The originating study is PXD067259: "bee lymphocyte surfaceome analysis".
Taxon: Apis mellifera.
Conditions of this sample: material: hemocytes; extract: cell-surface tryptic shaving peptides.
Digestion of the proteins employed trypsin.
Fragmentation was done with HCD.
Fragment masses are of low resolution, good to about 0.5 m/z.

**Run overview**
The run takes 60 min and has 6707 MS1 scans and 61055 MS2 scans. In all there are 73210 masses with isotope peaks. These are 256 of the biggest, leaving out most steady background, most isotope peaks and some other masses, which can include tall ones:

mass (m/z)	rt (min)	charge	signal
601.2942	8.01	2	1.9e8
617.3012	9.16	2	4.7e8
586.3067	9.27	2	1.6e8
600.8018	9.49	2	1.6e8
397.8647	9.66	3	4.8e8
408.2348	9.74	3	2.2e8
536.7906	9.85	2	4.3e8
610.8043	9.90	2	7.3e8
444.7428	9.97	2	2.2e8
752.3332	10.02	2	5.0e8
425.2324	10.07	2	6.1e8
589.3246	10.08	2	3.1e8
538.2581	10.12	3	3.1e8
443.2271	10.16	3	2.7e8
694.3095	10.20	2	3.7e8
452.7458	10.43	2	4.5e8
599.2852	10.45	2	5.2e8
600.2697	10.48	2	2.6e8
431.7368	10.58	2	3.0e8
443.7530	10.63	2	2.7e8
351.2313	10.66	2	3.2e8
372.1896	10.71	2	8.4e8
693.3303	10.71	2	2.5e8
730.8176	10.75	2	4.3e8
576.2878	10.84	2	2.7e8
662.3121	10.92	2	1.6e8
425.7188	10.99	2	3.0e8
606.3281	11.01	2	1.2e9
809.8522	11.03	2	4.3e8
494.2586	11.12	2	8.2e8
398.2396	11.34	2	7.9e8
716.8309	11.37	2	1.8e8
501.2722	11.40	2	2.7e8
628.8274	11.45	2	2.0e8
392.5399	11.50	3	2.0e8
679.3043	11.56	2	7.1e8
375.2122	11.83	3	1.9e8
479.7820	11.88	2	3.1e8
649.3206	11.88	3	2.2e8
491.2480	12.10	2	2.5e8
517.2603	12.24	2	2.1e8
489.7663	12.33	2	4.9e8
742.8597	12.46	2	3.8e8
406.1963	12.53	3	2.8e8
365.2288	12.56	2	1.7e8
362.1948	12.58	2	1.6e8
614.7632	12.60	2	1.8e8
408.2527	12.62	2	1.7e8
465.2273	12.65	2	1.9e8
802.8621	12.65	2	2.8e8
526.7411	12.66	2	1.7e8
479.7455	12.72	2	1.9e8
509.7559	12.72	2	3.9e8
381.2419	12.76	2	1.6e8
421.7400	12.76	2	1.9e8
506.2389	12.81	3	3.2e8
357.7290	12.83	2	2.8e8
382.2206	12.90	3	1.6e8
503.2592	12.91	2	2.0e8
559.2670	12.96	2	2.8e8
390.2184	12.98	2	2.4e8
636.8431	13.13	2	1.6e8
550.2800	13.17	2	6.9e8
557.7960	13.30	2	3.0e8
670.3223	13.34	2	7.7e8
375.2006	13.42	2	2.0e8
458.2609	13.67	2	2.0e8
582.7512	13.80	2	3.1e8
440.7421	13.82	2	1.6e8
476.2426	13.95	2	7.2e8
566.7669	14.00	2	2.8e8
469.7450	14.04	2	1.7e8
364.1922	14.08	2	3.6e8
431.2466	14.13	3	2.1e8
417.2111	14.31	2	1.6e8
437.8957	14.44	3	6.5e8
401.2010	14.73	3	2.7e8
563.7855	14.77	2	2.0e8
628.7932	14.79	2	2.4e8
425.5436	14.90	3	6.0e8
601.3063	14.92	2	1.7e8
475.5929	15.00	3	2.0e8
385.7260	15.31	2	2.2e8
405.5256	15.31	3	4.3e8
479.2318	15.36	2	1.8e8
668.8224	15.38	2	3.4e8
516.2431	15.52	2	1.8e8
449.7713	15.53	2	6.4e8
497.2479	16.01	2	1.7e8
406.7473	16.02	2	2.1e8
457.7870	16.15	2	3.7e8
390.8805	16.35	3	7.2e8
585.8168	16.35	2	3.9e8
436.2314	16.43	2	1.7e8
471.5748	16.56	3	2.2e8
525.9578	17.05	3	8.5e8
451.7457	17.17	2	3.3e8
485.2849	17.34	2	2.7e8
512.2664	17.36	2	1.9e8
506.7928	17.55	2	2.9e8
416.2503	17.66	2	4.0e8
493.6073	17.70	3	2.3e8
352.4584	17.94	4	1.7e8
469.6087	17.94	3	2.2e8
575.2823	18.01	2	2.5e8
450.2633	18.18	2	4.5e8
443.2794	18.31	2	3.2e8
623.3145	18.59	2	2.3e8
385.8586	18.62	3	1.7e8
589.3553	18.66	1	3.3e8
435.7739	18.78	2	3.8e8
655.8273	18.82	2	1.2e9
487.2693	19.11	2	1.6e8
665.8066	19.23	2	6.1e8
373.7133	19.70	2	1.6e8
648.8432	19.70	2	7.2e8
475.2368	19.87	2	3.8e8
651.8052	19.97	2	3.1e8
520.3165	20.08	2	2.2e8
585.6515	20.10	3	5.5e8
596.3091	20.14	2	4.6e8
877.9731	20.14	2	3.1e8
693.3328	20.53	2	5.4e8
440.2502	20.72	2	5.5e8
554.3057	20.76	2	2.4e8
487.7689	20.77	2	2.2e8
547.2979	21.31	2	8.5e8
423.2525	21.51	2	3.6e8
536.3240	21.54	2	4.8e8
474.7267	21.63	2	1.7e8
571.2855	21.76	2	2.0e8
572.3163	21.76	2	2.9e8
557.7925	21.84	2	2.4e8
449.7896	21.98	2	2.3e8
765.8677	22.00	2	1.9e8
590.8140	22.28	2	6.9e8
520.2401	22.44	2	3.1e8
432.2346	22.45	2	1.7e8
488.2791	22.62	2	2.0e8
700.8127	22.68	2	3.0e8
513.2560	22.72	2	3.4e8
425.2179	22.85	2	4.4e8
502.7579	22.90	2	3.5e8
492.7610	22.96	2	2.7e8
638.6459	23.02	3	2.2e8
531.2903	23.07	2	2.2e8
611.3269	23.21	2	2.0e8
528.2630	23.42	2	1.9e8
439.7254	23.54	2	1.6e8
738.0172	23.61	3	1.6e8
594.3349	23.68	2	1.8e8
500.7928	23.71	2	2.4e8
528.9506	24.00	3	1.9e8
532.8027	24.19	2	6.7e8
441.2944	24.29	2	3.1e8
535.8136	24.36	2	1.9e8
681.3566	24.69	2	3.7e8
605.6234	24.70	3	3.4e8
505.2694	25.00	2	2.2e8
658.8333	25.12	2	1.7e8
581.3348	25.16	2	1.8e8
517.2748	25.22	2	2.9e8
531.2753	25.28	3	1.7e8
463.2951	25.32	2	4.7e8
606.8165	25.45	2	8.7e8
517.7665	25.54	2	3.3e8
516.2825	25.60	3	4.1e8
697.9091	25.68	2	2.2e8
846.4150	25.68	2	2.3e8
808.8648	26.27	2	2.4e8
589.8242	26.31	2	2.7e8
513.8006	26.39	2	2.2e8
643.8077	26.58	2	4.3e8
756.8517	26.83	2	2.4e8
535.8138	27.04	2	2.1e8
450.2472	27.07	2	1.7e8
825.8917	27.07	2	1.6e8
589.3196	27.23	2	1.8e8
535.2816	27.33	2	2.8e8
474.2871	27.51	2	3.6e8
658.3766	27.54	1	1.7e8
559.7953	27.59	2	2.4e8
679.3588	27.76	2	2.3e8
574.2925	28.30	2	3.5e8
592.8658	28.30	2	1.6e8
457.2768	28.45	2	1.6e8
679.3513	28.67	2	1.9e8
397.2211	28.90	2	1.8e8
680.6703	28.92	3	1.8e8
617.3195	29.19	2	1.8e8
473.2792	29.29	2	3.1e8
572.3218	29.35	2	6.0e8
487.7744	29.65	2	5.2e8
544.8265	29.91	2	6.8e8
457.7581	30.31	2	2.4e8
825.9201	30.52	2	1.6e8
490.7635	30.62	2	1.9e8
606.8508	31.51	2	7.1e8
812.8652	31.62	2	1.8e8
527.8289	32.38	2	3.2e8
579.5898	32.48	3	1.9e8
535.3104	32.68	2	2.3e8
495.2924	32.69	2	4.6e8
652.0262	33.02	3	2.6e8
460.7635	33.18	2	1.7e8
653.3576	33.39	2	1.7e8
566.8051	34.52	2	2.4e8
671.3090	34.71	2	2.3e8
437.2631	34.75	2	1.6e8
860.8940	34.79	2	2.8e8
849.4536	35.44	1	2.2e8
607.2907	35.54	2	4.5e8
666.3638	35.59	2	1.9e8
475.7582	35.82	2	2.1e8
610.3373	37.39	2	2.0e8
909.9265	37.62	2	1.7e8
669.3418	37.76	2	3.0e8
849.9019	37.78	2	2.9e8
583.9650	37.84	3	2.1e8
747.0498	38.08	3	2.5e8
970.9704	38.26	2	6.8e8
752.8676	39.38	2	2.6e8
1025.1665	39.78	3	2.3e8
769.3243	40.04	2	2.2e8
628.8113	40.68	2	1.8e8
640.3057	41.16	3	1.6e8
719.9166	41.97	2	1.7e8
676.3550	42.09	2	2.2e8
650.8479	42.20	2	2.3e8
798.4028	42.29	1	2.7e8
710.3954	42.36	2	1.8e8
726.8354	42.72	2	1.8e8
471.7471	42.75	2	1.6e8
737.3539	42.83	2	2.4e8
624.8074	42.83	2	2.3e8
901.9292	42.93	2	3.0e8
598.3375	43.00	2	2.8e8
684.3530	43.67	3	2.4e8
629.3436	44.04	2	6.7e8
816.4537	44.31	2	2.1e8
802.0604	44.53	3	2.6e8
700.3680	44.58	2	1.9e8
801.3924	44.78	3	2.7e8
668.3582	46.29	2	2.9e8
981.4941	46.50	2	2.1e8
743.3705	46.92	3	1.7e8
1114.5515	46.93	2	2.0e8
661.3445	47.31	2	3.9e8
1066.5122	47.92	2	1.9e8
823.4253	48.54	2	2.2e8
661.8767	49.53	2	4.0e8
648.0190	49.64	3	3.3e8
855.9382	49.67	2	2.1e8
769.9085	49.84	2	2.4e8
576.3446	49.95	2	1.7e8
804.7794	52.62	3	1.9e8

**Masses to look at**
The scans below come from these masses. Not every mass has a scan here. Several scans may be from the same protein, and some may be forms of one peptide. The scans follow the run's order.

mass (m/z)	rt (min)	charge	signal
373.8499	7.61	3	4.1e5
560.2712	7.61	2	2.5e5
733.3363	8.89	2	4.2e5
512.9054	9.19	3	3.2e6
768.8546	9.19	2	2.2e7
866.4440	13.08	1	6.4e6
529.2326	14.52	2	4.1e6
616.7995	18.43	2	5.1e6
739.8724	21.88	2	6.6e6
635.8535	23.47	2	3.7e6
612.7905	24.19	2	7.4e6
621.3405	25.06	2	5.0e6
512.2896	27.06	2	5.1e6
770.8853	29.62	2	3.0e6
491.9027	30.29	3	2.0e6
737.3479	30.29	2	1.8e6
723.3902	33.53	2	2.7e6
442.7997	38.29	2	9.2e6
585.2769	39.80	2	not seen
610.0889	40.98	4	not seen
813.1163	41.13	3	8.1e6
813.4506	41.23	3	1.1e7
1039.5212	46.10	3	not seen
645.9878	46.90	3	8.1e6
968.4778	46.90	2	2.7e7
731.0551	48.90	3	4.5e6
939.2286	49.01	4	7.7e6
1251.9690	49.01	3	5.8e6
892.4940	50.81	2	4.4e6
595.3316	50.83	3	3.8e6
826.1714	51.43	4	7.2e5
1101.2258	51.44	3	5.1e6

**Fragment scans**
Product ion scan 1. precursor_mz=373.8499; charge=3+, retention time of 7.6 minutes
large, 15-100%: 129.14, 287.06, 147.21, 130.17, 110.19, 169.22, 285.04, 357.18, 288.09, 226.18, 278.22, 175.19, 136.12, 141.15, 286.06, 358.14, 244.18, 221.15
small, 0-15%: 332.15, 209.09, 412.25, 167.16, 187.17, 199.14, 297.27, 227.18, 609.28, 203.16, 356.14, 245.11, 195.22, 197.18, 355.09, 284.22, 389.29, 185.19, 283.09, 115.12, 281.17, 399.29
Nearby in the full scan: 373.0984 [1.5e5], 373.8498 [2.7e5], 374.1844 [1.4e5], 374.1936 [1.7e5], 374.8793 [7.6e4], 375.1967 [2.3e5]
Labelled peaks:
147.21 → y1 +K
278.22 → y2 +M
609.28 → y5 +SDE
355.09 → y6 2+ +V
187.17 → b2 +AD
412.25 → b4 +KP
357.18 → b7 2+ +VSD
129.14 → y1-H2O
389.29 → y3-H2O
287.06 → a3
Peptide matches:
  ADKPVSDEMK (prob. 0.99)
Source protein: ATP synthase F(1) complex subunit delta, mitochondrial (552682, A0A7M7LK79)

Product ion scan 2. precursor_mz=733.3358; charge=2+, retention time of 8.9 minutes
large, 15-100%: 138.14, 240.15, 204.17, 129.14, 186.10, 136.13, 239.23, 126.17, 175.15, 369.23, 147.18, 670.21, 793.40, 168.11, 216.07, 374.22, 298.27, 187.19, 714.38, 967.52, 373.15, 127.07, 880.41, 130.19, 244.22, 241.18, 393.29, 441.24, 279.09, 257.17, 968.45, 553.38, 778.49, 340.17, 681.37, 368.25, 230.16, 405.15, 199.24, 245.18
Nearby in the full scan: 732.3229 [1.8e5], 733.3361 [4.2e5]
Labelled peaks:
147.18 → y1 +K
793.40 → y7
880.41 → y8 +S
967.52 → y9 +S
257.17 → b2 +QQ
129.14 → y1-H2O
239.23 → b2-H2O
240.15 → b2-NH3
368.25 → b3-H2O
369.23 → b3-NH3
Peptide matches:
  QQELSSATTEEDK (prob. 0.90)
Source protein: ATP synthase F(1) complex subunit delta, mitochondrial (552682, A0A7M7LK79)

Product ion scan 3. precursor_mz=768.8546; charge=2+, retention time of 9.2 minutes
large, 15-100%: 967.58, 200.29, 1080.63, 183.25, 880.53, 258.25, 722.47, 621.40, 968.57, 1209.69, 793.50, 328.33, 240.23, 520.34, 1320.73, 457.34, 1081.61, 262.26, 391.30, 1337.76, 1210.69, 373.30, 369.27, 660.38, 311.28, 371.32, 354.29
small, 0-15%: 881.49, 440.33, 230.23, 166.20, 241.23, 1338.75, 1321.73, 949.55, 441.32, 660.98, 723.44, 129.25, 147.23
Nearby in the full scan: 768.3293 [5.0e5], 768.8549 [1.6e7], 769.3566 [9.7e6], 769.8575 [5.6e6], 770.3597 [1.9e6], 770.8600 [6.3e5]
Against scan 2, the neutral mass is about 71.04 Da heavier. Recurring here: scan 2's y1, y7, y8 and y9. Moved by the same mass: scan 2's b2 to 328.33 (b3 here).
Labelled peaks:
147.23 → y1 +K
262.26 → y2 +D
391.30 → y3 +E
520.34 → y4 +E
621.40 → y5 +T
722.47 → y6 +T
793.50 → y7 +A
880.53 → y8 +S
967.58 → y9 +S
1080.63 → y10 +L
1209.69 → y11 +E
1337.76 → y12 +Q
200.29 → b2 +AQ
328.33 → b3 +Q
457.34 → b4 +E
129.25 → y1-H2O
373.30 → y3-H2O
949.55 → y9-H2O
1320.73 → y12-NH3
183.25 → b2-NH3
311.28 → b3-NH3
440.33 → b4-NH3
723.44 → y6 isotope
881.49 → y8 isotope
968.57 → y9 isotope
1081.61 → y10 isotope
1210.69 → y11 isotope
1321.73 → y12-NH3 isotope
1338.75 → y12 isotope
Peptide matches:
  AQQELSSATTEEDK (prob. 0.99)
Source protein: ATP synthase F(1) complex subunit delta, mitochondrial (552682, A0A7M7LK79)

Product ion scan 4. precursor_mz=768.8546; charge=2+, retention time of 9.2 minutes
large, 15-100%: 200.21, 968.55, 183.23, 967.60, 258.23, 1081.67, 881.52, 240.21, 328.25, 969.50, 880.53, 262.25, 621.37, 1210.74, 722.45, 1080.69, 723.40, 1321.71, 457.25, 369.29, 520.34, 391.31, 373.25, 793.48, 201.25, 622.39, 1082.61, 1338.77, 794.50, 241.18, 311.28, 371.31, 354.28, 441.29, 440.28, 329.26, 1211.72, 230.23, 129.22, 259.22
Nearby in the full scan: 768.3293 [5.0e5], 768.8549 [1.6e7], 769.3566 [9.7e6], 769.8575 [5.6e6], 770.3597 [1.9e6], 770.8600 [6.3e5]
The same precursor as scan 3 and at about the same time. Recurring here: scan 3's y3, y4, y5, y6, y7, y8, y9 and y10.
Labelled peaks:
262.25 → y2 +DK
391.31 → y3 +E
520.34 → y4 +E
621.37 → y5 +T
722.45 → y6 +T
793.48 → y7 +A
880.53 → y8 +S
967.60 → y9 +S
1080.69 → y10 +L
200.21 → b2 +AQ
328.25 → b3 +Q
457.25 → b4 +E
129.22 → y1-H2O
373.25 → y3-H2O
183.23 → b2-NH3
311.28 → b3-NH3
440.28 → b4-NH3
Peptide matches:
  AQQELSSATTEEDK (prob. 0.99)
Source protein: ATP synthase F(1) complex subunit delta, mitochondrial (552682, A0A7M7LK79)

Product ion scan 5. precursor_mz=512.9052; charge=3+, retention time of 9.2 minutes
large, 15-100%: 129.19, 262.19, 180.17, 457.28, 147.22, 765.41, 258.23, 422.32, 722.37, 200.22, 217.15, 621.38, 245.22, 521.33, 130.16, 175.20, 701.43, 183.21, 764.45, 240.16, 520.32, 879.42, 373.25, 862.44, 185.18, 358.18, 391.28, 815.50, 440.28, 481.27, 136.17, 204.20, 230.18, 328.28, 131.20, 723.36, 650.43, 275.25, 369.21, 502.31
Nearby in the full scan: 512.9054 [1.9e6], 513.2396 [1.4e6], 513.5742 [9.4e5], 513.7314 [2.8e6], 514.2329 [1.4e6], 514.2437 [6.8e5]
The same neutral mass as scan 3, in a different charge state and at about the same time. Shared peaks include scan 3's b3, b4, y1, y2, y3, y4, y5 and y6.
Labelled peaks:
147.22 → y1 +K
262.19 → y2 +D
391.28 → y3 +E
520.32 → y4 +E
621.38 → y5 +T
722.37 → y6 +T
200.22 → b2 +AQ
328.28 → b3 +Q
457.28 → b4 +E
815.50 → b8
129.19 → y1-H2O
502.31 → y4-H2O
440.28 → b4-NH3
723.36 → y6 isotope
Peptide matches:
  AQQELSSATTEEDK (prob. 0.99)
Source protein: ATP synthase F(1) complex subunit delta, mitochondrial (552682, A0A7M7LK79)

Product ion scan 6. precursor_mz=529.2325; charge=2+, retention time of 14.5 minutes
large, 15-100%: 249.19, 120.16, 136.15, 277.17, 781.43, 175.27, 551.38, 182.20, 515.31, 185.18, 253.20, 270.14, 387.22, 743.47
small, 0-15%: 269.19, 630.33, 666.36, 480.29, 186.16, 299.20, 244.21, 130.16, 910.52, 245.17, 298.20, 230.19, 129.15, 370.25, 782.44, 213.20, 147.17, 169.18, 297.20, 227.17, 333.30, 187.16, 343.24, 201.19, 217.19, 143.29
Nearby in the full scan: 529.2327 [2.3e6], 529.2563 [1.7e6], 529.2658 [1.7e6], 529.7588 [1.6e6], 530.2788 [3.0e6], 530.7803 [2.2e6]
Labelled peaks:
175.27 → y1 +R
333.30 → y3 +AS
480.29 → y4 +F
551.38 → y5 +A
666.36 → y6 +D
781.43 → y7 +D
910.52 → y8 +E
277.17 → b2 +FE
244.21 → y2-H2O
249.19 → a2
782.44 → y7 isotope
Peptide matches:
  FEDDAFASR (prob. 0.99)
Source protein: Probable cytochrome P450 6a14 (LOC726690, A0A7M7MT18)

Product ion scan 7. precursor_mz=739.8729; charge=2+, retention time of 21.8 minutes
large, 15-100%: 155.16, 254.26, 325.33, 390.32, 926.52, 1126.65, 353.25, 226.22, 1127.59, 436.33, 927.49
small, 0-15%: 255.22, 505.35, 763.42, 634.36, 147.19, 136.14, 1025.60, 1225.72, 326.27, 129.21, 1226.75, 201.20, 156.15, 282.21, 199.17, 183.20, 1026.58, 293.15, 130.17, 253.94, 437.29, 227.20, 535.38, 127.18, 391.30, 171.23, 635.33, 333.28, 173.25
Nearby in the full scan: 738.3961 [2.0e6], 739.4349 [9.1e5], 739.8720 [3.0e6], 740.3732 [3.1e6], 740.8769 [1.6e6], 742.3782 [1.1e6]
Labelled peaks:
147.19 → y1 +K
333.28 → y3 +SV
390.32 → y4 +G
505.35 → y5 +D
634.36 → y6 +E
763.42 → y7 +E
926.52 → y8 +Y
1025.60 → y9 +V
1126.65 → y10 +T
1225.72 → y11 +V
155.16 → b2 +PG
254.26 → b3 +V
353.25 → b4 +V
129.21 → y1-H2O
436.33 → b5-H2O
535.38 → b6-H2O
127.18 → a2
226.22 → a3
325.33 → a4
136.14 → immonium Y
391.30 → y4 isotope
635.33 → y6 isotope
927.49 → y8 isotope
1026.58 → y9 isotope
1127.59 → y10 isotope
1226.75 → y11 isotope
Peptide matches:
  PGVVTVYEEDGSVK (prob. 0.99)
Source protein: ATP synthase F(1) complex subunit delta, mitochondrial (552682, A0A7M7LK79)

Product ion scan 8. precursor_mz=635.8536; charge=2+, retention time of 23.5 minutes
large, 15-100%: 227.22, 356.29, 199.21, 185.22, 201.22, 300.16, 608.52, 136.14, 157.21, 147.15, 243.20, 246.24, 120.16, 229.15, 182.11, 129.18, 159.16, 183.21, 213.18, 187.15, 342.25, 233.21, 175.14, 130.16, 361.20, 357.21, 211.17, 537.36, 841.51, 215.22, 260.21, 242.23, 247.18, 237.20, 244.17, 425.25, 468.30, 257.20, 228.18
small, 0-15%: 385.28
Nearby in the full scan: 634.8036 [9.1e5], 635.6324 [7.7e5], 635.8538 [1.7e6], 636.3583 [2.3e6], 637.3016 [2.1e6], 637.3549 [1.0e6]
Labelled peaks:
147.15 → y1 +K
246.24 → y2 +V
361.20 → y3 +D
185.22 → b2 +IA
300.16 → b3 +D
129.18 → y1-H2O
841.51 → y7-NH3
157.21 → a2
385.28 → a4
Peptide matches:
  IADLQQQIDVK (prob. 0.99)
Source protein: Intersectin-1 isoform X1 (LOC409554, A0A7M7SRC7)

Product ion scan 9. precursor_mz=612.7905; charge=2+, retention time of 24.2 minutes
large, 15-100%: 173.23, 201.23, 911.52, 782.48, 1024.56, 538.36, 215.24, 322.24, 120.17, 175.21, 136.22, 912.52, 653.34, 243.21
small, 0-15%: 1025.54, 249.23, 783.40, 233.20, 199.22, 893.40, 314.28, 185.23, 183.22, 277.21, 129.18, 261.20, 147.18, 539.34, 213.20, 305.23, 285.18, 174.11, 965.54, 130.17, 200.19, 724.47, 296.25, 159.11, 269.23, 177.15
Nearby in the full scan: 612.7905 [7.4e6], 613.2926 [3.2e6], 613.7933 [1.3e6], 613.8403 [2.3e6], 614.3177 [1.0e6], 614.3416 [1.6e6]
Labelled peaks:
175.21 → y1 +R
322.24 → y2 +F
538.36 → y4 +SE
653.34 → y5 +D
782.48 → y6 +E
911.52 → y7 +E
1024.56 → y8 +L
201.23 → b2 +SL
314.28 → b3 +L
305.23 → y2-NH3
893.40 → y7-H2O
183.22 → b2-H2O
296.25 → b3-H2O
173.23 → a2
120.17 → immonium F
539.34 → y4 isotope
783.40 → y6 isotope
912.52 → y7 isotope
1025.54 → y8 isotope
Peptide matches:
  SLLEEDSEFR (prob. 0.99)
Source protein: Probable cytochrome P450 6a14 (LOC726690, A0A7M7MT18)

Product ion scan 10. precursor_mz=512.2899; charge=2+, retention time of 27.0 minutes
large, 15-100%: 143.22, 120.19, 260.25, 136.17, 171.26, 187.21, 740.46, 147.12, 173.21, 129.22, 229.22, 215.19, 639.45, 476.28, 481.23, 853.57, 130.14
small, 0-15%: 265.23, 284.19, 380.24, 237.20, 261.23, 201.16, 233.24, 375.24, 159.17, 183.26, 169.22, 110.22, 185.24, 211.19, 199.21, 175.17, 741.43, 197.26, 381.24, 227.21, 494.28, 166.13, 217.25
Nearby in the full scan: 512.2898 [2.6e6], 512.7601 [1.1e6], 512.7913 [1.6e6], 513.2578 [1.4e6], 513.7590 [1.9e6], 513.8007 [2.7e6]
Labelled peaks:
147.12 → y1 +K
260.25 → y2 +I
375.24 → y3 +D
476.28 → y4 +T
639.45 → y5 +Y
740.46 → y6 +T
853.57 → y7 +L
171.26 → b2 +GI
284.19 → b3 +L
129.22 → y1-H2O
143.22 → a2
136.17 → immonium Y
741.43 → y6 isotope
Peptide matches:
  GILTYTDIK (prob. 0.99)
Source protein: Probable cytochrome P450 6a14 (LOC726690, A0A7M7MT18)

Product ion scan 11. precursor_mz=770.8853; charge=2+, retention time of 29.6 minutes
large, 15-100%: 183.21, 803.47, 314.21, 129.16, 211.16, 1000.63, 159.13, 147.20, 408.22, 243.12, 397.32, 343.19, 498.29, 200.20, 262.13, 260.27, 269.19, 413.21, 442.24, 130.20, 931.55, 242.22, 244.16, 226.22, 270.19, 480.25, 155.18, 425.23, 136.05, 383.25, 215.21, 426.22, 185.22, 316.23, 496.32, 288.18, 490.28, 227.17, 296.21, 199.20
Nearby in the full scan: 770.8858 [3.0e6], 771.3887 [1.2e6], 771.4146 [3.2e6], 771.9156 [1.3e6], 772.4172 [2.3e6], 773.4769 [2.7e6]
Labelled peaks:
147.20 → y1 +K
260.27 → y2 +I
1000.63 → y8
129.16 → b2 +AG
200.20 → b3 +A
314.21 → b4 +N
442.24 → b5 +Q
242.22 → y2-H2O
296.21 → b4-H2O
425.23 → b5-NH3
136.05 → immonium Y
Peptide matches:
  AGANQVFYDESVIK (prob. 0.99)
Source protein: ATP synthase F(1) complex subunit delta, mitochondrial (552682, A0A7M7LK79)

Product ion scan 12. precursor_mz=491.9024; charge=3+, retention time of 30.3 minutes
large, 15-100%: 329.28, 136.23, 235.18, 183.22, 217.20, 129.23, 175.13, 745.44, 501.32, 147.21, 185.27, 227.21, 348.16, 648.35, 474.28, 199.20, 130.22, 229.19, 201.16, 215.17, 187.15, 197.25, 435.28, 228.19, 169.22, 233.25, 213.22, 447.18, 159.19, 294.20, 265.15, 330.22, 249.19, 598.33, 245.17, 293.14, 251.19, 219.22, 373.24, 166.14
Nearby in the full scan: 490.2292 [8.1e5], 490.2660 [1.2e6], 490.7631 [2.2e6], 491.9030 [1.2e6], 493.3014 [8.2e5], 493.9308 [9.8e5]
Labelled peaks:
175.13 → y1 +R
329.28 → y3 +GP
501.32 → y5 +GD
251.19 → y5 2+
648.35 → y6 +F
745.44 → y7 +P
373.24 → y7 2+
235.18 → b2 +HP
227.21 → b4 2+ +MS
217.20 → b2-H2O
348.16 → b3-H2O
435.28 → b4-H2O
598.33 → b5-H2O
136.23 → immonium Y
Peptide matches:
  HPMSYLPFGDGPR (prob. 0.99)
Source protein: Probable cytochrome P450 6a14 (LOC726690, A0A7M7MT18)

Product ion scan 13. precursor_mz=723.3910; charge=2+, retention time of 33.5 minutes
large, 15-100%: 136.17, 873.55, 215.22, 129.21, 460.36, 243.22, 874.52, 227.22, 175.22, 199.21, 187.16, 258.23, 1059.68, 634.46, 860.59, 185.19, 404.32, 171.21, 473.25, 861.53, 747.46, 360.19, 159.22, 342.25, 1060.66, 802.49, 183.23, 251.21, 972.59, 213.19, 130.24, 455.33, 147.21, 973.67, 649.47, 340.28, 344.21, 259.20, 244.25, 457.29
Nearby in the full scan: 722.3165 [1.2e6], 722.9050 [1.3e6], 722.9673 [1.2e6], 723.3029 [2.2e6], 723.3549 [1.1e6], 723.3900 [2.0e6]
Labelled peaks:
147.21 → y1 +K
404.32 → y4 +TGV
634.46 → y6 +TE
747.46 → y7 +I
860.59 → y8 +L
973.67 → y9 +I
243.22 → b2 +IE
473.25 → b4 +DD
129.21 → y1-H2O
340.28 → b3-H2O
455.33 → b4-H2O
215.22 → a2
Peptide matches:
  IEDDILITETGVK (prob. 0.99)
Source protein: Xaa-Pro dipeptidase (LOC551552, A0A7M7L657)

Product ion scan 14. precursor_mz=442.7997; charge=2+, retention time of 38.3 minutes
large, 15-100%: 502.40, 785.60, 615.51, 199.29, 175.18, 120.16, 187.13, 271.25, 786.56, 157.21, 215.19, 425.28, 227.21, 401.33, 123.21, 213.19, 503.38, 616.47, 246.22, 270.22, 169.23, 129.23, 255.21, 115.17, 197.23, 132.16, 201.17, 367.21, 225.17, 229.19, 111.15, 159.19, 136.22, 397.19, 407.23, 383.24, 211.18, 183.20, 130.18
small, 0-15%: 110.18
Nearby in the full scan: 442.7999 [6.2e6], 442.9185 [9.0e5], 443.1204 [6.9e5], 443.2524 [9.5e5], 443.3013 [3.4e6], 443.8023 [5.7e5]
Labelled peaks:
175.18 → y1 +R
401.33 → y3 +IL
502.40 → y4 +T
615.51 → y5 +I
785.60 → y7 +GL
157.21 → b2 +VG
270.22 → b3 +L
271.25 → y2-NH3
129.23 → a2
383.24 → b4 or y3-H2O
503.38 → y4 isotope
616.47 → y5 isotope
786.56 → y7 isotope
Peptide matches:
  VGLITILR (prob. 0.99)
Source protein: Probable cytochrome P450 6a14 (LOC726690, A0A7M7MT18)

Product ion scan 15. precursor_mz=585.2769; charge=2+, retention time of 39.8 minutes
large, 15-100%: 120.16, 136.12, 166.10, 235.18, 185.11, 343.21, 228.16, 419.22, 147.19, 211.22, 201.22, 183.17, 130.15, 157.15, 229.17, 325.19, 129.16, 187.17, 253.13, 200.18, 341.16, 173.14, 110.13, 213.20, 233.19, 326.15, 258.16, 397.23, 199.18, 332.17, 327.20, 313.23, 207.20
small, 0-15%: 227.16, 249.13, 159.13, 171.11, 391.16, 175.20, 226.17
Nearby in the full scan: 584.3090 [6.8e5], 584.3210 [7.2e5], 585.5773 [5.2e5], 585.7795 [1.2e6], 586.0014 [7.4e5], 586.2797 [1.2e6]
Labelled peaks:
166.10 → y1 +F
253.13 → y2 +S
397.23 → y4 +SG
228.16 → b2 +QV
343.21 → b3 +D
211.22 → b2-NH3
325.19 → b3-H2O
200.18 → a2
120.16 → immonium F
Peptide matches:
  QVDVPSFSGSF (prob. 0.99)
Source protein: ATP synthase F(1) complex subunit delta, mitochondrial (552682, A0A7M7LK79)

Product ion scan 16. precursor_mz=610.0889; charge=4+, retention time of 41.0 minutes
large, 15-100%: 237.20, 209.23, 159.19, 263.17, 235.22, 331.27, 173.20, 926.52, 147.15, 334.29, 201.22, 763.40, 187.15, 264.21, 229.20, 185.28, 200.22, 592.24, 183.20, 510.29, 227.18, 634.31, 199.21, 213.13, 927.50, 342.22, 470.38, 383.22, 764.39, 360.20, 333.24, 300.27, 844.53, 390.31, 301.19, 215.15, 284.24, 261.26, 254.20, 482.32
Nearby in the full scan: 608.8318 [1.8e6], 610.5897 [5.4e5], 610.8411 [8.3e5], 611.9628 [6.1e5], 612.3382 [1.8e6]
Relative to scan 7, this peptide measures about 958.60 Da heavier. Shared peaks include scan 7's y1, y3, y4, y6, y7 and y8.
Labelled peaks:
147.15 → y1 +K
333.24 → y3 +SV
390.31 → y4 +G
634.31 → y6 +ED
763.40 → y7 +E
926.52 → y8 +Y
237.20 → b2 +HV
334.29 → b3 +P
360.20 → b7 2+
209.23 → a2
927.50 → y8 isotope
Peptide matches:
  HVPTLAVLKPGVVTVYEEDGSVK (prob. 0.90)
Source protein: ATP synthase F(1) complex subunit delta, mitochondrial (552682, A0A7M7LK79)

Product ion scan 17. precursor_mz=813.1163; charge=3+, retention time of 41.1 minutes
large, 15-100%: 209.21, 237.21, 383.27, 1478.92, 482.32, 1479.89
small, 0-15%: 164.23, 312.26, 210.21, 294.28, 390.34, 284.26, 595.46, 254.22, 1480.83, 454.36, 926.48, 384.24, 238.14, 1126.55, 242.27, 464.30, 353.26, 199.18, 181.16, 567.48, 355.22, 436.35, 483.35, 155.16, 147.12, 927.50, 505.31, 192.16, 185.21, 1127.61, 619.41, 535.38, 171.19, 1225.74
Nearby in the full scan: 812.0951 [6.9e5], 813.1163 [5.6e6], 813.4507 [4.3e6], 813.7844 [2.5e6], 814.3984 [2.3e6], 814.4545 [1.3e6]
Same neutral mass as scan 16, in a different charge state and at about the same time. Recurring here: that scan's b2, y1, y4 and y8.
Labelled peaks:
147.12 → y1 +K
390.34 → y4 +GSV
505.31 → y5 +D
926.48 → y8 +YEE
1126.55 → y10 +TV
1225.74 → y11 +V
1478.92 → y14 +PGV
237.21 → b2 +HV
619.41 → b6
209.21 → a2
927.50 → y8 isotope
1127.61 → y10 isotope
1479.89 → y14 isotope
Peptide matches:
  HVPTLAVLKPGVVTVYEEDGSVK (prob. 0.90)
Source protein: ATP synthase F(1) complex subunit delta, mitochondrial (552682, A0A7M7LK79)

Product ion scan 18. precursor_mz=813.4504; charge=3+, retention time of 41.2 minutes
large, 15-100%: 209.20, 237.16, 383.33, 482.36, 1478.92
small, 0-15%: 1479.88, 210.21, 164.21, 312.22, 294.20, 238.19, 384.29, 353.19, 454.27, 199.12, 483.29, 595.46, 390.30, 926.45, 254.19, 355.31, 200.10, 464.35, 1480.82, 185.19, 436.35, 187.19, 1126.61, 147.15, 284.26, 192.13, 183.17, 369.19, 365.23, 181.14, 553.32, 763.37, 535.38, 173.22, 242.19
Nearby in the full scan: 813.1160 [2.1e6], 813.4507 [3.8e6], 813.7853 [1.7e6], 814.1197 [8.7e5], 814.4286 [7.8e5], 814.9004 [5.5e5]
Labelled peaks:
147.15 → y1 +K
390.30 → y4 +GSV
763.37 → y7 +EED
926.45 → y8 +Y
1126.61 → y10 +TV
1478.92 → y14
237.16 → b2 +HV
209.20 → a2
1479.88 → y14 isotope
Peptide matches:
  HVPTLAVLKPGVVTVYEEDGSVK via the M+1 peak (prob. 0.90)
Source protein: ATP synthase F(1) complex subunit delta, mitochondrial (552682, A0A7M7LK79)

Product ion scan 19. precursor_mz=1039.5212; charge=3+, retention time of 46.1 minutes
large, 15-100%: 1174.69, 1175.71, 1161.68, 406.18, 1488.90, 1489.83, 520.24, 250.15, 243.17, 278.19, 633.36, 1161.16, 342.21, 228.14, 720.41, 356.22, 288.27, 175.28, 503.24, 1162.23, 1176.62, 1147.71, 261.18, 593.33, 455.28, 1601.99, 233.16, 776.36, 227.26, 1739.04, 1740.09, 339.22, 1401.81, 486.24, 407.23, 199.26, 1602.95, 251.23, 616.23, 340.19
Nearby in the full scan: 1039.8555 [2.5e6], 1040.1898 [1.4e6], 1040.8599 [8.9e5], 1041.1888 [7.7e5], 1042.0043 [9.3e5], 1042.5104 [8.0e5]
Labelled peaks:
175.28 → y1 +R
288.27 → y2 +I
776.36 → y6
1174.69 → y10
1401.81 → y12 +NI
1488.90 → y13 +S
1601.99 → y14 +L
1739.04 → y15 +H
1161.16 → y21 2+
278.19 → b2 +NY
406.18 → b3 +Q
520.24 → b4 +N
633.36 → b5 +I
261.18 → b2-NH3
503.24 → b4-NH3
250.15 → a2
407.23 → b3 isotope
1175.71 → y10 isotope
1489.83 → y13 isotope
1602.95 → y14 isotope
1740.09 → y15 isotope
Peptide matches:
  NYQNIYPPSSTLHLSNIPTTVTEEEIR (prob. 0.99)
Source protein: Polypyrimidine tract-binding protein 2 isoform X5 (LOC552709, A0A7M7MM92)

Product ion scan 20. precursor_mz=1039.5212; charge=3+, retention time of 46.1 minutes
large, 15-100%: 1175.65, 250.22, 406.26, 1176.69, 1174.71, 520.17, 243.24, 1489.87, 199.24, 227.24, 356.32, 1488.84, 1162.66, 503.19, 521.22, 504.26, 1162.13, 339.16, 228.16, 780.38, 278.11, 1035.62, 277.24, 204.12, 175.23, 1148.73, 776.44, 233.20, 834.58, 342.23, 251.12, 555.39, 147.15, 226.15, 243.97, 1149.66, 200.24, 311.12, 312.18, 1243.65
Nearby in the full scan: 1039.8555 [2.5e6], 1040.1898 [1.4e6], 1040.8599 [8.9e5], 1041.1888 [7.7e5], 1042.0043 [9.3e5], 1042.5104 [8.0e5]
Same precursor as scan 19 and at about the same time. Recurring here: scan 19's b2, b3, b4, y1, y6, y10 and y13.
Labelled peaks:
175.23 → y1 +R
776.44 → y6
1174.71 → y10
1488.84 → y13 +SNI
278.11 → b2 +NY
406.26 → b3 +Q
520.17 → b4 +N
503.19 → b4-NH3
1162.13 → b21-H2O 2+
250.22 → a2
1489.87 → y13 isotope
Peptide matches:
  NYQNIYPPSSTLHLSNIPTTVTEEEIR (prob. 0.90)
Source protein: Polypyrimidine tract-binding protein 2 isoform X5 (LOC552709, A0A7M7MM92)

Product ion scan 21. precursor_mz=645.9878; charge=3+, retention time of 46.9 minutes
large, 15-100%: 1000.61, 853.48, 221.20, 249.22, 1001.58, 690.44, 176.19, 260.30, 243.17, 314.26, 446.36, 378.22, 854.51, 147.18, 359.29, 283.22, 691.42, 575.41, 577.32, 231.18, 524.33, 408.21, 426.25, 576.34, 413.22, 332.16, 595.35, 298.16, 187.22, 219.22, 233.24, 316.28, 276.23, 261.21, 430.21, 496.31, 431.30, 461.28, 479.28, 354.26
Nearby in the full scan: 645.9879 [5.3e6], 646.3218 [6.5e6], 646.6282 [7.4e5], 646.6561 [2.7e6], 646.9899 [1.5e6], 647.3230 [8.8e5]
Relative to scan 11, the neutral mass is about 395.19 Da heavier. Shared peaks include scan 11's y1, y2 and y8. Shifted by that mass: scan 11's b2 to 524.33 (b5 here), b3 to 595.35 (b6 here).
Labelled peaks:
147.18 → y1 +K
260.30 → y2 +I
359.29 → y3 +V
446.36 → y4 +S
575.41 → y5 +E
690.44 → y6 +D
853.48 → y7 +Y
1000.61 → y8 +F
249.22 → b2 +FT
524.33 → b5 +FAG
595.35 → b6 +A
231.18 → b2-H2O
378.22 → b3-H2O
577.32 → b6-H2O
221.20 → a2
496.31 → a5
691.42 → y6 isotope
854.51 → y7 isotope
1001.58 → y8 isotope
Peptide matches:
  FTFAGANQVFYDESVIK (prob. 0.99)
Source protein: ATP synthase F(1) complex subunit delta, mitochondrial (552682, A0A7M7LK79)

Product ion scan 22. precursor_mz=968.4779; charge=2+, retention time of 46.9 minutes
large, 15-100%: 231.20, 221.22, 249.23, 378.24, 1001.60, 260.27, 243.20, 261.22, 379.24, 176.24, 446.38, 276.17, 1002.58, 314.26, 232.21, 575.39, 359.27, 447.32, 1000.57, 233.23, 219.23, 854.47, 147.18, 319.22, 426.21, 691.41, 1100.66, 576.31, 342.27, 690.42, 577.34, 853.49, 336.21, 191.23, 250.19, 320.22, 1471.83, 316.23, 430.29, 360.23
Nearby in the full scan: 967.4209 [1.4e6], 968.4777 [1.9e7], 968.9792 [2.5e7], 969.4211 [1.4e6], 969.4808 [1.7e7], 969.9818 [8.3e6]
Same neutral mass as scan 21, in a different charge state and at about the same time. Recurring here: that scan's y1, y2, y3, y4, y5, y6, y7 and y8.
Labelled peaks:
147.18 → y1 +K
260.27 → y2 +I
359.27 → y3 +V
446.38 → y4 +S
575.39 → y5 +E
690.42 → y6 +D
853.49 → y7 +Y
1000.57 → y8 +F
249.23 → b2 +FT
243.20 → y2-NH3
342.27 → y3-NH3
231.20 → b2-H2O
378.24 → b3-H2O
691.41 → b7-H2O
221.22 → a2
Peptide matches:
  FTFAGANQVFYDESVIK (prob. 0.99)
Source protein: ATP synthase F(1) complex subunit delta, mitochondrial (552682, A0A7M7LK79)

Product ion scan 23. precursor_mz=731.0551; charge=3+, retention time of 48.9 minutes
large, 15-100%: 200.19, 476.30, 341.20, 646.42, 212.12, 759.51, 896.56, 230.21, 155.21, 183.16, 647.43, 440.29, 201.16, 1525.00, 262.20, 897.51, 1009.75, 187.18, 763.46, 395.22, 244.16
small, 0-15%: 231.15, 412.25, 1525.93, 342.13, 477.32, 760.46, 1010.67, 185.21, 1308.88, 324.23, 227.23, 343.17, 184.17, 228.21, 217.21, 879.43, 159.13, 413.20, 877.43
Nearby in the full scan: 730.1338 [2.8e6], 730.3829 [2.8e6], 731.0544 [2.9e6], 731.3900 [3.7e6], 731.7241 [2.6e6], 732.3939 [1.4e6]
Labelled peaks:
476.30 → y4
646.42 → y6 +GI
759.51 → y7 +L
896.56 → y8 +H
1308.88 → y12
1525.00 → y14 +SE
877.43 → y16 2+ +EV
200.19 → a2
477.32 → y4 isotope
647.43 → y6 isotope
760.46 → y7 isotope
897.51 → y8 isotope
1525.93 → y14 isotope
Peptide matches:
  NIPNEVSEGEIIHLGIPFGR (prob. 0.90)
Source protein: Polypyrimidine tract-binding protein 2 isoform X5 (LOC552709, A0A7M7MM92)

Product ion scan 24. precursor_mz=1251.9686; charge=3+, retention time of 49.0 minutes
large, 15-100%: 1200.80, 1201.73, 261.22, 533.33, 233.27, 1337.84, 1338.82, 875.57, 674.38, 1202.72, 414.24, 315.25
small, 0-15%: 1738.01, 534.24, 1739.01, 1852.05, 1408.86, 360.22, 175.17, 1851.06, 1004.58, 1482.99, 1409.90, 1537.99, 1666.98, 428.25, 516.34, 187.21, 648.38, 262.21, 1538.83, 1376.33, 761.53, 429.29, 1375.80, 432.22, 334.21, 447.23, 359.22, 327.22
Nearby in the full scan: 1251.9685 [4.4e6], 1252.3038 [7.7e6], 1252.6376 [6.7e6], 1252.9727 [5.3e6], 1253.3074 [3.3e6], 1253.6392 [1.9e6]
Labelled peaks:
175.17 → y1 +R
359.22 → y3 +AI
533.33 → y5 +SS
648.38 → y6 +D
761.53 → y7 +L
875.57 → y8 +N
1004.58 → y9 +E
1200.80 → y11 +PV
1337.84 → y12 +H
1408.86 → y13 +A
1537.99 → y14 +E
1666.98 → y15 +E
1738.01 → y16 +A
1851.06 → y17 +L
261.22 → b2 +IF
360.22 → b3 +V
447.23 → b4 +S
428.25 → y4-H2O
674.38 → b7-H2O
233.27 → a2
516.34 → b5-H2O or y5-NH3
534.24 → y5 isotope
1201.73 → y11 isotope
1338.82 → y12 isotope
1409.90 → y13 isotope
1538.83 → y14 isotope
1739.01 → y16 isotope
1852.05 → y17 isotope
Peptide matches:
  IFVSSGTVTINENNSVQILAEEAHPVENLDSSAIR (prob. 0.99)
Source protein: ATP synthase F(1) complex subunit delta, mitochondrial (552682, A0A7M7LK79)

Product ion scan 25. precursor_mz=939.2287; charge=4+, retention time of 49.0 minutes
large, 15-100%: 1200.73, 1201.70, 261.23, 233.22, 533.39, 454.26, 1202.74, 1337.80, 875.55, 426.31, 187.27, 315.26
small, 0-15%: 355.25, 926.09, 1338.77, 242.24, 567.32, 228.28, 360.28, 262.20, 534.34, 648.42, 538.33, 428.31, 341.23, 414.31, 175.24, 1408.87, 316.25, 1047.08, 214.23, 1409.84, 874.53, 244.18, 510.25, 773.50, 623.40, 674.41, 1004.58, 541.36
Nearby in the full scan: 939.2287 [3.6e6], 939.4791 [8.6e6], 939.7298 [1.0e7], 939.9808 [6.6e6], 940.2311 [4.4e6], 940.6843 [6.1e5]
Same neutral mass as scan 24, at another charge and at about the same time. The peaks in common include that scan's y1, y5, y6, y8, y9, y11, y12 and y13.
Labelled peaks:
175.24 → y1 +R
533.39 → y5
648.42 → y6 +D
875.55 → y8 +NL
1004.58 → y9 +E
1200.73 → y11 +PV
1337.80 → y12 +H
1408.87 → y13 +A
926.09 → y17 2+
261.23 → b2 +IF
360.28 → b3 +V
341.23 → y3-H2O
428.31 → y4-H2O
674.41 → b7-H2O
773.50 → b8-H2O
874.53 → b9-H2O
233.22 → a2
1201.70 → y11 isotope
1338.77 → y12 isotope
1409.84 → y13 isotope
Peptide matches:
  IFVSSGTVTINENNSVQILAEEAHPVENLDSSAIR (prob. 0.90)
Source protein: ATP synthase F(1) complex subunit delta, mitochondrial (552682, A0A7M7LK79)

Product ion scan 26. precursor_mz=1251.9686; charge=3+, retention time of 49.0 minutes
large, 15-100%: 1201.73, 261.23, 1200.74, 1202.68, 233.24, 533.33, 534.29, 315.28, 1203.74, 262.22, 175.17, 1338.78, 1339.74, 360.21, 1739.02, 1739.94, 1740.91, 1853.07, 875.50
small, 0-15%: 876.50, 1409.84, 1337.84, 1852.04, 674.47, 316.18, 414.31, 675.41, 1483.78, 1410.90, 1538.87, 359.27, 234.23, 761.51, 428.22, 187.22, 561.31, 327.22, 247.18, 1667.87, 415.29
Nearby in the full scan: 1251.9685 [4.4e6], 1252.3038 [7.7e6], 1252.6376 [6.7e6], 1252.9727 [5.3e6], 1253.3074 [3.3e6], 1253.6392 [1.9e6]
Same precursor as scan 24 and at about the same time. Shared peaks include scan 24's b3, y1, y3, y5, y7, y8, y11 and y12.
Labelled peaks:
175.17 → y1 +R
359.27 → y3 +AI
533.33 → y5 +SS
761.51 → y7 +LD
875.50 → y8 +N
1200.74 → y11 +PVE
1337.84 → y12 +H
261.23 → b2 +IF
360.21 → b3 +V
428.22 → y4-H2O
674.47 → b7-H2O
233.24 → a2
Peptide matches:
  IFVSSGTVTINENNSVQILAEEAHPVENLDSSAIR (prob. 0.90)
Source protein: ATP synthase F(1) complex subunit delta, mitochondrial (552682, A0A7M7LK79)

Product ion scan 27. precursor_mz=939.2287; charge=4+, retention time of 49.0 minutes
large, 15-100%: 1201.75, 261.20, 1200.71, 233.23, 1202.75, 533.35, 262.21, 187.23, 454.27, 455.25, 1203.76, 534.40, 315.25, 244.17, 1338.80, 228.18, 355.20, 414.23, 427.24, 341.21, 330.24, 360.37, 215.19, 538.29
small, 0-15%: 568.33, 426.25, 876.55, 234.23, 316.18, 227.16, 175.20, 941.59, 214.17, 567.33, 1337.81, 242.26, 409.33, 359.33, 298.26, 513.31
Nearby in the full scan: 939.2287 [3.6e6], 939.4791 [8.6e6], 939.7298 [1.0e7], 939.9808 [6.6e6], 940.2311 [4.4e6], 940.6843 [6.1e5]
The same precursor as scan 25 and at about the same time. The peaks in common include that scan's b2, b3, y1, y5, y11 and y12.
Labelled peaks:
175.20 → y1 +R
359.33 → y3 +AI
533.35 → y5 +SS
1200.71 → y11
1337.81 → y12 +H
261.20 → b2 +IF
360.37 → b3 +V
341.21 → y3-H2O
233.23 → a2
Peptide matches:
  IFVSSGTVTINENNSVQILAEEAHPVENLDSSAIR (prob. 0.90)
Source protein: ATP synthase F(1) complex subunit delta, mitochondrial (552682, A0A7M7LK79)

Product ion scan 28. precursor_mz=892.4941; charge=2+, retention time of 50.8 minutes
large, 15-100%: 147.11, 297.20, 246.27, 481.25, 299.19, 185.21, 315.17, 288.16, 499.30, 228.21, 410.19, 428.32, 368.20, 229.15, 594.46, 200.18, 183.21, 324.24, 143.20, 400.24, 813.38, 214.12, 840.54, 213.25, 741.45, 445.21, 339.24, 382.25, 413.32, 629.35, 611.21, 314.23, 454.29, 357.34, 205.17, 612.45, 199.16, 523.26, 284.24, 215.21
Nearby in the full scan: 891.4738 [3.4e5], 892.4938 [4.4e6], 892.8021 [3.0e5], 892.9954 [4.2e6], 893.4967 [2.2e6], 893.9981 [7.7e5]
Labelled peaks:
147.11 → y1 +Q
246.27 → y2 +V
445.21 → y4 +QA
143.20 → b2 +AA
214.12 → b3 +A
315.17 → b4 +T
428.32 → b5 +I
499.30 → b6 +A
612.45 → b7 +I
741.45 → b8 +E
840.54 → b9 +V
228.21 → y2-H2O
299.19 → y3-H2O
297.20 → b4-H2O
410.19 → b5-H2O
481.25 → b6-H2O
594.46 → b7-H2O
400.24 → a5
Peptide matches:
  AAATIAIEVSEALVQAVQ (prob. 0.99)
Source protein: ATP synthase F(1) complex subunit delta, mitochondrial (552682, A0A7M7LK79)

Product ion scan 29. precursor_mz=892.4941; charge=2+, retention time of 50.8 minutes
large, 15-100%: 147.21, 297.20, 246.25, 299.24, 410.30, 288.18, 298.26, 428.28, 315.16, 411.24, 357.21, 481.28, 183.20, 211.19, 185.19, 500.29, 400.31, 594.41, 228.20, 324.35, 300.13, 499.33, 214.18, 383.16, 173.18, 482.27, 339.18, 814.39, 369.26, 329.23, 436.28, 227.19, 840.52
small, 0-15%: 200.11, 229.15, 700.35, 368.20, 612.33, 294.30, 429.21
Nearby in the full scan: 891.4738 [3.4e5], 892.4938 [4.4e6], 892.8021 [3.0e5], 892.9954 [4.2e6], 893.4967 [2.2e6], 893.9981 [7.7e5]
Same precursor as scan 28 and at about the same time. Recurring here: scan 28's b3, b4, b5, b6, b7, b9, y1 and y2.
Labelled peaks:
147.21 → y1 +Q
246.25 → y2 +V
214.18 → b3 +AAA
315.16 → b4 +T
428.28 → b5 +I
499.33 → b6 +A
612.33 → b7 +I
840.52 → b9 +EV
228.20 → y2-H2O
299.24 → y3-H2O
297.20 → b4-H2O
410.30 → b5-H2O
481.28 → b6-H2O
594.41 → b7-H2O
400.31 → a5
Peptide matches:
  AAATIAIEVSEALVQAVQ (prob. 0.90)
Source protein: ATP synthase F(1) complex subunit delta, mitochondrial (552682, A0A7M7LK79)

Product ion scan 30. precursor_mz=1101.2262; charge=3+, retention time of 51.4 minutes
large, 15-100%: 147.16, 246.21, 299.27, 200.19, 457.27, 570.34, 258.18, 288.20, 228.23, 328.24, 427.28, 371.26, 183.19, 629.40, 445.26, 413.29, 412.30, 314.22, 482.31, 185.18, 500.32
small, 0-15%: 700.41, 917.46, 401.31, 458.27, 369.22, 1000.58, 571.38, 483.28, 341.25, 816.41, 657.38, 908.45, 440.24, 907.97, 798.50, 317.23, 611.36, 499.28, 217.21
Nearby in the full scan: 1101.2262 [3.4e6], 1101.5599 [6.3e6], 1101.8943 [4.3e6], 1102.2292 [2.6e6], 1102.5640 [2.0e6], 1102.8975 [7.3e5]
Against scan 28, the neutral mass is about 1517.68 Da heavier. Shared peaks include scan 28's y1, y2 and y4.
Labelled peaks:
147.16 → y1 +Q
246.21 → y2 +V
317.23 → y3 +A
445.26 → y4 +Q
200.19 → b2 +AQ
328.24 → b3 +Q
457.27 → b4 +E
570.34 → b5 +L
228.23 → y2-H2O
299.27 → y3-H2O
427.28 → y4-H2O
183.19 → b2-NH3
440.24 → b4-NH3
798.50 → b8-NH3
907.97 → b18-H2O 2+
629.40 → a6
657.38 → b6 or y6
Peptide matches:
  AQQELSSATTEEDKAAATIAIEVSEALVQAVQ (prob. 0.90)
Source protein: ATP synthase F(1) complex subunit delta, mitochondrial (552682, A0A7M7LK79)

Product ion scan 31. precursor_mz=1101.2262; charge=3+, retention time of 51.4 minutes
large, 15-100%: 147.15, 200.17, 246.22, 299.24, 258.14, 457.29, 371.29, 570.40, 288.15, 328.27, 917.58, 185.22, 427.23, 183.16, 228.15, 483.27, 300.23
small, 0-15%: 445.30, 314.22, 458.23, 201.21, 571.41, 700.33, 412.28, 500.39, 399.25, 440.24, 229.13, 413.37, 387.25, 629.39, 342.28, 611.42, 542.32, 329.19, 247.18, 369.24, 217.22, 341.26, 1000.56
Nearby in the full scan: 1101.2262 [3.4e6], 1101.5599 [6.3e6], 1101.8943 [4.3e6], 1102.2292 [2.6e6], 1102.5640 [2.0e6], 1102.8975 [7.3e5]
Same precursor as scan 30 and at about the same time. The peaks in common include that scan's b2, b3, b4, b5, y1, y2 and y4.
Labelled peaks:
147.15 → y1 +Q
246.22 → y2 +V
445.30 → y4 +QA
200.17 → b2 +AQ
328.27 → b3 +Q
457.29 → b4 +E
570.40 → b5 +L
228.15 → y2-H2O
299.24 → y3-H2O
183.16 → b2-NH3
440.24 → b4-NH3
542.32 → a5
629.39 → a6
Peptide matches:
  AQQELSSATTEEDKAAATIAIEVSEALVQAVQ (prob. 0.60)
Source protein: ATP synthase F(1) complex subunit delta, mitochondrial (552682, A0A7M7LK79), if the peptide is right

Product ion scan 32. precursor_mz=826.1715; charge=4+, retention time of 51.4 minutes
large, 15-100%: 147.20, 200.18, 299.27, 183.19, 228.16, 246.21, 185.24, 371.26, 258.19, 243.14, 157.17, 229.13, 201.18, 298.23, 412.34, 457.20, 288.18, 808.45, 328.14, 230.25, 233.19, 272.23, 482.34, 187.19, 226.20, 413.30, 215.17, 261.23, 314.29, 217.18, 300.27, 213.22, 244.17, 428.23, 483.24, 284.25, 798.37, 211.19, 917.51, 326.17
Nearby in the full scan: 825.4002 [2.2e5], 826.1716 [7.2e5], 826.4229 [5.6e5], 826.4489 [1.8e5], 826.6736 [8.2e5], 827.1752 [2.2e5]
The same neutral mass as scan 30, in a different charge state and at about the same time. Recurring here: scan 30's b2, b3, b4, y1 and y2.
Labelled peaks:
147.20 → y1 +Q
246.21 → y2 +V
200.18 → b2 +AQ
328.14 → b3 +Q
457.20 → b4 +E
228.16 → y2-H2O
299.27 → y3-H2O
428.23 → y4-NH3
183.19 → b2-NH3
798.37 → b8-NH3
Peptide matches:
  AQQELSSATTEEDKAAATIAIEVSEALVQAVQ (prob. 0.60)
Source protein: ATP synthase F(1) complex subunit delta, mitochondrial (552682, A0A7M7LK79), if the peptide is right

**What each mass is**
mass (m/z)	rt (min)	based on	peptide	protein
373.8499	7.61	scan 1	ADKPVSDEMK	ATP synthase F(1) complex subunit delta, mitochondrial (A0A7M7LK79)
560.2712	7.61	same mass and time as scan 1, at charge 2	ADKPVSDEMK	ATP synthase F(1) complex subunit delta, mitochondrial (A0A7M7LK79)
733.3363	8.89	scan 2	QQELSSATTEEDK	ATP synthase F(1) complex subunit delta, mitochondrial (A0A7M7LK79)
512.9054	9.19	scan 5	AQQELSSATTEEDK	ATP synthase F(1) complex subunit delta, mitochondrial (A0A7M7LK79)
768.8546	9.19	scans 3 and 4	AQQELSSATTEEDK	ATP synthase F(1) complex subunit delta, mitochondrial (A0A7M7LK79)
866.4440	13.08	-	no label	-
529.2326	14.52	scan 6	FEDDAFASR	Probable cytochrome P450 6a14 (A0A7M7MT18)
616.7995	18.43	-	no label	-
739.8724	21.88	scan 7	PGVVTVYEEDGSVK	ATP synthase F(1) complex subunit delta, mitochondrial (A0A7M7LK79)
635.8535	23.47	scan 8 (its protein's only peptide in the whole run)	IADLQQQIDVK	Intersectin-1 isoform X1 (A0A7M7SRC7) (rests on one peptide)
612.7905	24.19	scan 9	SLLEEDSEFR	Probable cytochrome P450 6a14 (A0A7M7MT18)
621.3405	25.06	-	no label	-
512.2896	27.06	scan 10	GILTYTDIK	Probable cytochrome P450 6a14 (A0A7M7MT18)
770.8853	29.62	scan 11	AGANQVFYDESVIK	ATP synthase F(1) complex subunit delta, mitochondrial (A0A7M7LK79)
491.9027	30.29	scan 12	HPMSYLPFGDGPR	Probable cytochrome P450 6a14 (A0A7M7MT18)
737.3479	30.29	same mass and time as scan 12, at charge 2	HPMSYLPFGDGPR	Probable cytochrome P450 6a14 (A0A7M7MT18)
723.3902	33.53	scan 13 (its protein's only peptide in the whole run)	IEDDILITETGVK	Xaa-Pro dipeptidase (A0A7M7L657) (rests on one peptide)
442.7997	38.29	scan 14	VGLITILR	Probable cytochrome P450 6a14 (A0A7M7MT18)
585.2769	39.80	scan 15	QVDVPSFSGSF	ATP synthase F(1) complex subunit delta, mitochondrial (A0A7M7LK79)
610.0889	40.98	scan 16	HVPTLAVLKPGVVTVYEEDGSVK	ATP synthase F(1) complex subunit delta, mitochondrial (A0A7M7LK79)
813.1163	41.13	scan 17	HVPTLAVLKPGVVTVYEEDGSVK	ATP synthase F(1) complex subunit delta, mitochondrial (A0A7M7LK79)
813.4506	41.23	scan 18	HVPTLAVLKPGVVTVYEEDGSVK via the M+1 peak	ATP synthase F(1) complex subunit delta, mitochondrial (A0A7M7LK79)
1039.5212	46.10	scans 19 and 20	NYQNIYPPSSTLHLSNIPTTVTEEEIR	Polypyrimidine tract-binding protein 2 isoform X5 (A0A7M7MM92)
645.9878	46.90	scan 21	FTFAGANQVFYDESVIK	ATP synthase F(1) complex subunit delta, mitochondrial (A0A7M7LK79)
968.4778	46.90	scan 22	FTFAGANQVFYDESVIK	ATP synthase F(1) complex subunit delta, mitochondrial (A0A7M7LK79)
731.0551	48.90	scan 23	NIPNEVSEGEIIHLGIPFGR	Polypyrimidine tract-binding protein 2 isoform X5 (A0A7M7MM92)
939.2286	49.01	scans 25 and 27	IFVSSGTVTINENNSVQILAEEAHPVENLDSSAIR	ATP synthase F(1) complex subunit delta, mitochondrial (A0A7M7LK79)
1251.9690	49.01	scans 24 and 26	IFVSSGTVTINENNSVQILAEEAHPVENLDSSAIR	ATP synthase F(1) complex subunit delta, mitochondrial (A0A7M7LK79)
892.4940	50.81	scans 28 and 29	AAATIAIEVSEALVQAVQ	ATP synthase F(1) complex subunit delta, mitochondrial (A0A7M7LK79)
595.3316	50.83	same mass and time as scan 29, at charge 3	AAATIAIEVSEALVQAVQ	ATP synthase F(1) complex subunit delta, mitochondrial (A0A7M7LK79)
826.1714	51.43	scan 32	AQQELSSATTEEDKAAATIAIEVSEALVQAVQ (uncertain)	ATP synthase F(1) complex subunit delta, mitochondrial (A0A7M7LK79), if the peptide is right
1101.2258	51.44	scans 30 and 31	AQQELSSATTEEDKAAATIAIEVSEALVQAVQ	ATP synthase F(1) complex subunit delta, mitochondrial (A0A7M7LK79)

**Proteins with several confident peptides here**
- Scans 1, 2, 3, 4, 5, 7, 11, 15, 16, 17, 18, 21, 22, 24, 25, 26, 27, 28, 29 and 30: 11 peptides of ATP synthase F(1) complex subunit delta, mitochondrial (552682, A0A7M7LK79). These scans cover residues 23-60, 66-88, 90-124 and 130-161 of its 161 residues. Scans 31 and 32 may belong here too.
- Scans 6, 9, 10, 12 and 14: 5 peptides of Probable cytochrome P450 6a14 (LOC726690, A0A7M7MT18). These scans cover residues 196-205, 342-350, 420-441 and 455-462 of its 498 residues.
- Scans 19, 20 and 23: 2 peptides of Polypyrimidine tract-binding protein 2 isoform X5 (LOC552709, A0A7M7MM92). These scans cover residues 81-100 and 493-519 of its 579 residues.